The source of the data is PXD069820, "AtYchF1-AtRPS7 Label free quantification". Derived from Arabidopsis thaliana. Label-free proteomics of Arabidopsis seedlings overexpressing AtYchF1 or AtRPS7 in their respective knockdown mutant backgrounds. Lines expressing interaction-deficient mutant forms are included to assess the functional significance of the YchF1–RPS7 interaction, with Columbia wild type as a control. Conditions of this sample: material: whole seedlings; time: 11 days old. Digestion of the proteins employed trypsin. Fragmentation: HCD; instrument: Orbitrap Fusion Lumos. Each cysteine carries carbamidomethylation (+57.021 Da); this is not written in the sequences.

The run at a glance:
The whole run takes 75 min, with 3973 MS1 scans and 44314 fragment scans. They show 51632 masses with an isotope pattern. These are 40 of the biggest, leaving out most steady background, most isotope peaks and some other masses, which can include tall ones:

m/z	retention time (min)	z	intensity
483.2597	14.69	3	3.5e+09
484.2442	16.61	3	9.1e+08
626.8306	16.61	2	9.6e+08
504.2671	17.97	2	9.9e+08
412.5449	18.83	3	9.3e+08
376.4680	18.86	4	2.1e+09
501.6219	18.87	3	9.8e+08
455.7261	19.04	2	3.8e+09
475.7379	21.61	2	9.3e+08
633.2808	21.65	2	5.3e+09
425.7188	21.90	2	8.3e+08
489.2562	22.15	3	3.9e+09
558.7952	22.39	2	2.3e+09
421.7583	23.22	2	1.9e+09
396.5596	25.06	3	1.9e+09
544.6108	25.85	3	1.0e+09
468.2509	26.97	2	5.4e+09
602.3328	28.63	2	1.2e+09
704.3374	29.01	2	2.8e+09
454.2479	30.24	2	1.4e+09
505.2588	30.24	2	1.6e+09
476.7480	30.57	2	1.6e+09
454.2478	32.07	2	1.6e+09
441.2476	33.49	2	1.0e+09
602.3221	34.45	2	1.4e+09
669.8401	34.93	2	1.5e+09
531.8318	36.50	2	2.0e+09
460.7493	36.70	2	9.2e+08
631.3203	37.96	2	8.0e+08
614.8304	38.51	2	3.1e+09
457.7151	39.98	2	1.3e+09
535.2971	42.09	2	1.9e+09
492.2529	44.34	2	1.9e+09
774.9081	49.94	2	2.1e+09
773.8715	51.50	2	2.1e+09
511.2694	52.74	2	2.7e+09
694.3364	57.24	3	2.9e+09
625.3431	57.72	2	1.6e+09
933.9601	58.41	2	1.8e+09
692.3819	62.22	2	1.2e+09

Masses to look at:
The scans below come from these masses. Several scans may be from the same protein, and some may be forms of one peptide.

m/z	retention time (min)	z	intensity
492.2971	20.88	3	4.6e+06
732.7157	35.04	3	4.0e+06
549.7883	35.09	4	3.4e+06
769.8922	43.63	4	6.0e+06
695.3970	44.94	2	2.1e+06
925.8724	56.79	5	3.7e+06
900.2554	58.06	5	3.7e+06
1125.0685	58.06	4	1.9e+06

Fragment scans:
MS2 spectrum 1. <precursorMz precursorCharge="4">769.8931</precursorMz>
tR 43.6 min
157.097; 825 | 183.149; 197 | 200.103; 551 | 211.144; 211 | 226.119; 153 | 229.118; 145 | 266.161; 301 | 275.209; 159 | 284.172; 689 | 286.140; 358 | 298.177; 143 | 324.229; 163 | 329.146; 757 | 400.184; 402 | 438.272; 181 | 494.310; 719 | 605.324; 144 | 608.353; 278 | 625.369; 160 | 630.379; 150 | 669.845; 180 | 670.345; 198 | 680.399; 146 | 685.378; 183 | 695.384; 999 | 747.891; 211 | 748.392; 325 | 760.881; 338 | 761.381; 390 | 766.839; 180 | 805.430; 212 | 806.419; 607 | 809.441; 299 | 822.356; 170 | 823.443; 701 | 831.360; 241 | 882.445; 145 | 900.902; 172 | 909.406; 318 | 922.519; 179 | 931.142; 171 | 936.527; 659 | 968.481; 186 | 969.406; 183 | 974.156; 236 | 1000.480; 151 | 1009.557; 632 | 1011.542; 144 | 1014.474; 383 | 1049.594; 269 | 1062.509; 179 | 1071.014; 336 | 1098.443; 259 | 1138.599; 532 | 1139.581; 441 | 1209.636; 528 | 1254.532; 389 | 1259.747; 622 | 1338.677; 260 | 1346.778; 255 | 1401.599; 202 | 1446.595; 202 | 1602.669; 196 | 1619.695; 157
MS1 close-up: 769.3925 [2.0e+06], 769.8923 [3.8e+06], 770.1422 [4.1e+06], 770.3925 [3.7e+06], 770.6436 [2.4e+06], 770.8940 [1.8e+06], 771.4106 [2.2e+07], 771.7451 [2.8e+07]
Suggested sequence: GVEFEYREEDFSNKSPLLLQSNPIHK [0.99]
From: Glutathione S-transferase U20 (GSTU20, Q8L7C9)
Annotated peaks:
b2	157.097
internal PL-CO	183.149
internal PL	211.144
internal VE	229.118
y2-H2O	266.161
y2	284.172
b3	286.140
internal SPL	298.177
internal PLL	324.229
y4	494.310
y5	608.353
y11(2+)	630.379
y6	695.384
y7-H2O	805.430
y7-NH3	806.419
y7	823.443
b15(2+)	909.406
y23(3+)	931.142
y8	936.527
y24(3+)	974.156
b17(2+)	1014.474
b18-NH3(2+)	1062.509
b18(2+)	1071.014
b10	1254.532
y11	1259.747
y12	1346.778
b11	1401.599
b13	1602.669

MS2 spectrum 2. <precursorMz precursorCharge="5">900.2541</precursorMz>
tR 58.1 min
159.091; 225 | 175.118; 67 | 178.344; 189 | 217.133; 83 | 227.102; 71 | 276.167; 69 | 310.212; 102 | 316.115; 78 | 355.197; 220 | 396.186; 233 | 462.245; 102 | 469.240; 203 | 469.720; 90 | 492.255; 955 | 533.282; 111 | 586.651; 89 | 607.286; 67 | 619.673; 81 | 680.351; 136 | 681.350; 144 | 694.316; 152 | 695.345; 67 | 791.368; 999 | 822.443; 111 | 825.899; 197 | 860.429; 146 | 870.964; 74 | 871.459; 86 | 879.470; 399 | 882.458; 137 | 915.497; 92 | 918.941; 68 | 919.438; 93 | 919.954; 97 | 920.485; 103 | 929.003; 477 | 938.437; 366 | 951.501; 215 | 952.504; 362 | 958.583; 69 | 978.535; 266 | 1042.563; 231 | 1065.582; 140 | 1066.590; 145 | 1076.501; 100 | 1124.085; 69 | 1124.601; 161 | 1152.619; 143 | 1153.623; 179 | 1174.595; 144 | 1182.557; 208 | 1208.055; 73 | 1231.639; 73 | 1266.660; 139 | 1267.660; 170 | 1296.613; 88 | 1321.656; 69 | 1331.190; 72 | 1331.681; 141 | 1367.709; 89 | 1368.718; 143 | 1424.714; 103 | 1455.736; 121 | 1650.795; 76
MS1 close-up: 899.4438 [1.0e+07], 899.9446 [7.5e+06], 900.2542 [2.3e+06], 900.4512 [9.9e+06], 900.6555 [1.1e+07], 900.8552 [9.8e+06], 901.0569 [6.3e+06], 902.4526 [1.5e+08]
Suggested sequence: IPVLVHNGKPVCESLNVVQYVDEAWPEKNPFFPSDPYGR [0.99]
From: Glutathione S-transferase U20 (GSTU20, Q8L7C9)
Annotated peaks:
immonium W	159.091
y1	175.118
internal PE	227.102
b3	310.212
internal DEA	316.115
internal PEK	355.197
y7(2+)	396.186
internal PEKN	469.240
y8(2+)	469.720
y4	492.255
b16(3+)	586.651
y5	607.286
b17(3+)	619.673
y6	694.316
y7	791.368
b15(2+)	822.443
y14(2+)	825.899
b16-NH3(2+)	870.964
b16-NH3(2+)+i	871.459
b16(2+)	879.470
y15(2+)	918.941
y15(2+)+i	919.438
b17-NH3(2+)	920.485
b17(2+)	929.003
y8	938.437
b9	958.583
b18(2+)	978.535
b19(2+)	1042.563
y18(2+)	1076.501
b20(2+)	1124.085
y10	1182.557
y11	1296.613
b24(2+)	1331.190
b24(2+)+i	1331.681
y12	1424.714
y14	1650.795
Probable second peptide in the scan: GGETSTNSIASIFAWTR, charge 2, m/z 899.44; its peaks: y2 276.167, y3 462.245, y4 533.282, y5 680.351, y8 951.501

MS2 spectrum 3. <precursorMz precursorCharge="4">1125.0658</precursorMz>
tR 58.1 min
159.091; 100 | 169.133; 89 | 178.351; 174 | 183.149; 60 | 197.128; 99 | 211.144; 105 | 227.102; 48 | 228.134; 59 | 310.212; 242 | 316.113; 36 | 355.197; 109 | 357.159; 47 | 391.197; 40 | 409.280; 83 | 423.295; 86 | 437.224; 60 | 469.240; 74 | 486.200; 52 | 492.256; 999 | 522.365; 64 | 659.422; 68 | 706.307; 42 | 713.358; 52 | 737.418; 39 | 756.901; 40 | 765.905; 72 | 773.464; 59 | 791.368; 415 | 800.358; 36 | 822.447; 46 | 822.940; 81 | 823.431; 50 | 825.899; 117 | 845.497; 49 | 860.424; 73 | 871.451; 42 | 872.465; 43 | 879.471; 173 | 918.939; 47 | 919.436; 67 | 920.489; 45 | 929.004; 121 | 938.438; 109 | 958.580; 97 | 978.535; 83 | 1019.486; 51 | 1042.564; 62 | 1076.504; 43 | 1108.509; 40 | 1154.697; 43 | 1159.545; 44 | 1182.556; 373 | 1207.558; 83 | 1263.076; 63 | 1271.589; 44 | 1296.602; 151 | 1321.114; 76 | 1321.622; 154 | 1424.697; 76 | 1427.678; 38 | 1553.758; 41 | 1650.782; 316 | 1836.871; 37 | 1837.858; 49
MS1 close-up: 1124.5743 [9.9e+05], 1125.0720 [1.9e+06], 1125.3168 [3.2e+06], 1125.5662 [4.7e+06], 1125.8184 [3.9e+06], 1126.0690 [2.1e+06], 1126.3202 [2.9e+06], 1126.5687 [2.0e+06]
The same neutral mass as scan 2, at another charge and at about the same time. Recurring here: scan 2's y8, y10, y11, y12, y14, y14(2+), y15(2+) and y18(2+).
Suggested sequence: IPVLVHNGKPVCESLNVVQYVDEAWPEKNPFFPSDPYGR [0.99]
From: Glutathione S-transferase U20 (GSTU20, Q8L7C9)
Annotated peaks:
immonium W	159.091
internal PV-CO	169.133
a2	183.149
internal PV	197.128
b2	211.144
internal PE	227.102
internal LN	228.134
b3	310.212
internal DEA	316.113
internal PEK	355.197
internal PVC	357.159
internal VQY	391.197
internal PVLV	409.280
b4	423.295
internal HNGK	437.224
internal PEKN	469.240
internal PVCE	486.200
y4	492.256
b5	522.365
b6	659.422
internal PEKNPF	713.358
b14-H2O(2+)	756.901
b14(2+)	765.905
b7	773.464
y7	791.368
b15(2+)	822.447
y14(2+)	825.899
b16(2+)	879.471
y15(2+)	918.939
y15(2+)+i	919.436
b17-NH3(2+)	920.489
b17(2+)	929.004
y8	938.438
b9	958.580
b18(2+)	978.535
b19(2+)	1042.564
y18(2+)	1076.504
b11	1154.697
y10	1182.556
y20(2+)	1207.558
y21-NH3(2+)	1263.076
y21(2+)	1271.589
y11	1296.602
y22(2+)	1321.114
y22(2+)+i	1321.622
y12	1424.697
y24(2+)	1427.678
y14	1650.782
y15	1836.871

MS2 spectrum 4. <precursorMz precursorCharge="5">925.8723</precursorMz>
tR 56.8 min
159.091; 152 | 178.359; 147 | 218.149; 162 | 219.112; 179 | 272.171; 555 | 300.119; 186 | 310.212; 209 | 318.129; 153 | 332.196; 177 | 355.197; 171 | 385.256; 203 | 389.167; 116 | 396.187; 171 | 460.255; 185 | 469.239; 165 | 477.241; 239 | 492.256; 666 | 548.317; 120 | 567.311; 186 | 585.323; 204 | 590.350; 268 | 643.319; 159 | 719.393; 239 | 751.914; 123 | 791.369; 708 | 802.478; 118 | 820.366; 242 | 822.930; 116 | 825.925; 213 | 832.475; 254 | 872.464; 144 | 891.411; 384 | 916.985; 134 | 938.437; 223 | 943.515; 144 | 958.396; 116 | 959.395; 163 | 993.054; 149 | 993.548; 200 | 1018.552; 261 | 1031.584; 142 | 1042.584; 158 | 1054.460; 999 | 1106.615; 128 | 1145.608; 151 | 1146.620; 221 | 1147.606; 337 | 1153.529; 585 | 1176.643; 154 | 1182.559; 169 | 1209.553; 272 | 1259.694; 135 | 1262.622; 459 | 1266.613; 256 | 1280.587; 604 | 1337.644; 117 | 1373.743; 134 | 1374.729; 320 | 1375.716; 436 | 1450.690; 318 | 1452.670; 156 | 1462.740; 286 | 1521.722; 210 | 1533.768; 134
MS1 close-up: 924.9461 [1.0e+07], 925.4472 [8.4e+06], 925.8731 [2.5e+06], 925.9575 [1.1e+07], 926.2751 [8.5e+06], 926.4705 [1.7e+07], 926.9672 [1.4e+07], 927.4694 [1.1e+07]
Compared with scan 2, the neutral mass is about 128.09 Da heavier. The peaks in common include scan 2's y4, y7, y7(2+), y8 and y10. Moved by the same mass, divided by the ion's charge: scan 2's b16(2+) to 943.515 (b17(2+) here), b17(2+) to 993.054 (b18(2+) here), b18(2+) to 1042.584 (b19(2+) here), b19(2+) to 1106.615 (b20(2+) here).
Suggested sequence: KIPVLVHNGKPVCESLNVVQYVDEAWPEKNPFFPSDPYGR [0.60]
From: Glutathione S-transferase U20 (GSTU20, Q8L7C9), if the peptide is right
Annotated peaks:
immonium W	159.091
b7-H2O(2+)	385.256
y7(2+)	396.187
y4	492.256
y7	791.369
y8	938.437
b17(2+)	943.515
b18(2+)	993.054
b18(2+)+i	993.548
b19(2+)	1042.584
b20(2+)	1106.615
y10	1182.559

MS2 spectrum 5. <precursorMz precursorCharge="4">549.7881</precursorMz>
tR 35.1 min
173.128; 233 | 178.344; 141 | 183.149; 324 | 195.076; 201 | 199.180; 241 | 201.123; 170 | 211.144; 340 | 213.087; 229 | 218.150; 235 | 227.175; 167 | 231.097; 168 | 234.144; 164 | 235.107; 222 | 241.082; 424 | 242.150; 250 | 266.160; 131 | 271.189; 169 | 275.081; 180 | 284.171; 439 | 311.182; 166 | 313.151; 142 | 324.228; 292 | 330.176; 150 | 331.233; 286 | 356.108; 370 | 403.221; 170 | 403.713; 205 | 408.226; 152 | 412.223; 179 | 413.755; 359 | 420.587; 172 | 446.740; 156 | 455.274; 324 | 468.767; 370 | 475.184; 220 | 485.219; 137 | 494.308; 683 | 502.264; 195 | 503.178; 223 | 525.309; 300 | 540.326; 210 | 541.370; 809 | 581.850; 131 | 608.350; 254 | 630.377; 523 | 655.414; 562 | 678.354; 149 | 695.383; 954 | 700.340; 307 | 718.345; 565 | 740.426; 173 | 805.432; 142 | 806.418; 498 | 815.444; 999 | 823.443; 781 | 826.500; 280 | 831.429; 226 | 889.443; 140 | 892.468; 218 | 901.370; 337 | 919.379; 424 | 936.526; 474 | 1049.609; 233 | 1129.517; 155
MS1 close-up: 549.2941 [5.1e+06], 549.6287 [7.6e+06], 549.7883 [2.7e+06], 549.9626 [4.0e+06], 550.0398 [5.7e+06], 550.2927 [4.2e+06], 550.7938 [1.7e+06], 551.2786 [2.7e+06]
Against scan 1, the neutral mass is about 880.42 Da lighter. Recurring here: scan 1's y2, y4, y5, y6, y7, y8 and y11(2+).
Suggested sequence: EEDFSNKSPLLLQSNPIHK [0.99]
From: Glutathione S-transferase U20 (GSTU20, Q8L7C9)
Annotated peaks:
internal PL-CO	183.149
internal LL-CO	199.180
internal PL	211.144
internal LL	227.175
a2	231.097
internal FS	235.107
b2-H2O	241.082
internal LQ	242.150
y2-H2O	266.160
y2	284.171
internal PLL	324.228
internal SNK	330.176
b3-H2O	356.108
y7-H2O(2+)	403.221
y7-NH3(2+)	403.713
y7(2+)	412.223
y11(3+)	420.587
y8(2+)	468.767
y4	494.308
b4-H2O	503.178
y9(2+)	525.309
y10(2+)	581.850
y5	608.350
y11(2+)	630.377
y6-NH3	678.354
y6	695.383
y7-H2O	805.432
y7-NH3	806.418
y7	823.443
b8-H2O	919.379
y8	936.526
y9	1049.609
b10-H2O	1129.517
Probable second peptide in the scan: MKELESICNPIIAK, charge 3, m/z 549.29; its peaks: y2 218.150, y3 331.233, y5 541.370, y6 655.414, b6 718.345, y7 815.444, b7 831.429

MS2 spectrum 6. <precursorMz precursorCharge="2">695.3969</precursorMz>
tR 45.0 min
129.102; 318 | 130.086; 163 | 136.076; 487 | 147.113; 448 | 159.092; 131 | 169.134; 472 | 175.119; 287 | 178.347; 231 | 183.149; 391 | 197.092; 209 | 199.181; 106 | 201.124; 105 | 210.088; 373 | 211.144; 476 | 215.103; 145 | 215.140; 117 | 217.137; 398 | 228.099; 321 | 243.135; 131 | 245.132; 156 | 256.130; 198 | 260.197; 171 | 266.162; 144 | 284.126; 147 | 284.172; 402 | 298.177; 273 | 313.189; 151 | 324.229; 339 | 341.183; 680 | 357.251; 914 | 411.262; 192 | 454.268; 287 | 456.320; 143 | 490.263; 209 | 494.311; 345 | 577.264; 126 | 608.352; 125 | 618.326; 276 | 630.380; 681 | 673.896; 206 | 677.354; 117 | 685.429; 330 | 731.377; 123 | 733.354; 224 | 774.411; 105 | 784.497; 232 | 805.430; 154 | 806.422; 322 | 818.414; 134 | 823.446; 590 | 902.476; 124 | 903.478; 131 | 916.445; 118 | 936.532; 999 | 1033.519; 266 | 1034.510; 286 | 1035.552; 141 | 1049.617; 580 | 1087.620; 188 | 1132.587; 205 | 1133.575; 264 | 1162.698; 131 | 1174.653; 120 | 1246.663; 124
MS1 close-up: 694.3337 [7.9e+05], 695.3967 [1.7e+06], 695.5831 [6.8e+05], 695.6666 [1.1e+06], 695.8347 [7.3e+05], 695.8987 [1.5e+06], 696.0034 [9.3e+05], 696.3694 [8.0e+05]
Relative to scan 5, the neutral mass is about 806.34 Da lighter. Shared peaks include that scan's y2, y4, y5, y7, y8, y9 and y11(2+).
Suggested sequence: (carb)-SPLLLQSNPIHK [0.90]
From: Glutathione S-transferase U20 (GSTU20, Q8L7C9)
Annotated peaks:
y1-H2O	129.102
y1-NH3	130.086
y1	147.113
b2-H2O	210.088
b2	228.099
y2-H2O	266.162
y2	284.172
a3	313.189
internal PLL	324.229
b3	341.183
b4	454.268
y4	494.311
y5	608.352
y11(2+)	630.380
y7-H2O	805.430
y7-NH3	806.422
y7	823.446
y8	936.532
y9	1049.617
y10	1162.698

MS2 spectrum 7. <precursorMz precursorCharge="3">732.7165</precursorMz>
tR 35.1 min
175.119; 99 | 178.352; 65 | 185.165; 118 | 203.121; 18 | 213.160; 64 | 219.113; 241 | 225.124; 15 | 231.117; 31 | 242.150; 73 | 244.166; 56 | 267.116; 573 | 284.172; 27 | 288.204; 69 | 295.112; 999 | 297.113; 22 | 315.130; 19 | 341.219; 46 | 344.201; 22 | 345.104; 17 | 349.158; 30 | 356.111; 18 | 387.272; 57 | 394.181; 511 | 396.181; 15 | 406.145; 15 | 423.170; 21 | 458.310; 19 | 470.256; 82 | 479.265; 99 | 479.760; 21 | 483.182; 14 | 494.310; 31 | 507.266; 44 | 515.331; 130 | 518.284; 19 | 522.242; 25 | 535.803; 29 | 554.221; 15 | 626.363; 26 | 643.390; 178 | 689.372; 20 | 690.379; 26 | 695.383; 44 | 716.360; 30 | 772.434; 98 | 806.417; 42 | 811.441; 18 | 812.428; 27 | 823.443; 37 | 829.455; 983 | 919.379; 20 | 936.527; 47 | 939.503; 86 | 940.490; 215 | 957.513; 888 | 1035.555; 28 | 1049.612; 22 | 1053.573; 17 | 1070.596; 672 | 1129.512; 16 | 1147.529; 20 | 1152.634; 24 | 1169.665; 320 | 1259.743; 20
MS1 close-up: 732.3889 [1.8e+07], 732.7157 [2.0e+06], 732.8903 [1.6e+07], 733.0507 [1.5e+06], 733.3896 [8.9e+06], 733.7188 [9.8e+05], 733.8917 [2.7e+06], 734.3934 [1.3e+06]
The same neutral mass as scan 5, in a different charge state and at about the same time. The peaks in common include that scan's y2, y4, y6, y7, y8 and y9.
Suggested sequence: EEDFSNKSPLLLQSNPIHK [0.90]
From: Glutathione S-transferase U20 (GSTU20, Q8L7C9)
Annotated peaks:
y2	284.172
b3-H2O	356.111
y4	494.310
y6	695.383
y7-NH3	806.417
y7	823.443
b8-H2O	919.379
y8	936.527
y9	1049.612
b10-H2O	1129.512
b10	1147.529
y11	1259.743
Probable second peptide in the scan: YMVIQGEQGAVIR, charge 2, m/z 732.39; its peaks: y1 175.119, y2 288.204, b2 295.112, y3 387.272, b3 394.181, y4 458.310, b4 507.266, y5 515.331, y6 643.390, y7 772.434, y8 829.455, y9 957.513, y10 1070.596, y11 1169.665

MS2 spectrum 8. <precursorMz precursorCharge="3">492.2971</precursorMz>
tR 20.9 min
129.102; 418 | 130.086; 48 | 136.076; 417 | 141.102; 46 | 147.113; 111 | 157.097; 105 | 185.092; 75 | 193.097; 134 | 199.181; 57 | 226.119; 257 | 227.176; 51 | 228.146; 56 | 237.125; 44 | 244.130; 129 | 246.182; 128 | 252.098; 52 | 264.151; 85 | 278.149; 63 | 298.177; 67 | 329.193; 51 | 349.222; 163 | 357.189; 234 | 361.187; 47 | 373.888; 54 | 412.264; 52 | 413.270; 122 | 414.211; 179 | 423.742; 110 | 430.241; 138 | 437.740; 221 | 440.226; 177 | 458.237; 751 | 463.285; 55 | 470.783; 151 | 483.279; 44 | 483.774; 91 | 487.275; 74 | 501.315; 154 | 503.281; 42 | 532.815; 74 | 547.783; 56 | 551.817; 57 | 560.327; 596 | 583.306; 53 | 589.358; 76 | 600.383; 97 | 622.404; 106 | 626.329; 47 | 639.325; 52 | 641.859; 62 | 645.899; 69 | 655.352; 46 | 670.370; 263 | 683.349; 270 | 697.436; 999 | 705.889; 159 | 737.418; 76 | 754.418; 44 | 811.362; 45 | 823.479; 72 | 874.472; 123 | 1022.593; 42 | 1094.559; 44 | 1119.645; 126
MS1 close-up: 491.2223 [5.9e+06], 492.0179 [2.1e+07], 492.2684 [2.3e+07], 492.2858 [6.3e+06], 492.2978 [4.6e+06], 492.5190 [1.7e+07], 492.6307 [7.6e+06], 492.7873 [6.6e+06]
Suggested sequence: SPLLLQSNPIHKK [0.90]
From: Glutathione S-transferase U20 (GSTU20, Q8L7C9)
Annotated peaks:
y1-H2O	129.102
y1-NH3	130.086
y1	147.113
a2	157.097
b2	185.092
b3	298.177
y3	412.264
y12(3+)	463.285
y9(2+)	532.815
y10(2+)	589.358
y5	622.404
y11(2+)	645.899
y7	823.479
Probable second peptide in the scan: RAETPAGYPCIRPIHVK, charge 4, m/z 492.02; its peaks: b2 228.146, y2 246.182, b3 357.189, b4 458.237, b6 626.329, b7 683.349, y8 1022.593, y9 1119.645

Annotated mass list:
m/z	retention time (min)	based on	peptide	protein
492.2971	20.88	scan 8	SPLLLQSNPIHKK	GSTU20
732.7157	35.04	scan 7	EEDFSNKSPLLLQSNPIHK	GSTU20
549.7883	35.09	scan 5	EEDFSNKSPLLLQSNPIHK	GSTU20
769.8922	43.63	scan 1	GVEFEYREEDFSNKSPLLLQSNPIHK	GSTU20
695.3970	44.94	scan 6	(carb)-SPLLLQSNPIHK	GSTU20
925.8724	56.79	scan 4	KIPVLVHNGKPVCESLNVVQYVDEAWPEKNPFFPSDPYGR (uncertain)	GSTU20, if the peptide is right
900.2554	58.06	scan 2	IPVLVHNGKPVCESLNVVQYVDEAWPEKNPFFPSDPYGR	GSTU20
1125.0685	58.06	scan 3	IPVLVHNGKPVCESLNVVQYVDEAWPEKNPFFPSDPYGR	GSTU20

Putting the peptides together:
- Scans 1, 2, 3, 5, 6, 7 and 8: 5 peptides of Glutathione S-transferase U20 (GSTU20, Q8L7C9). These scans cover residues 27-92 of its 217 residues. Scan 4 may belong here too.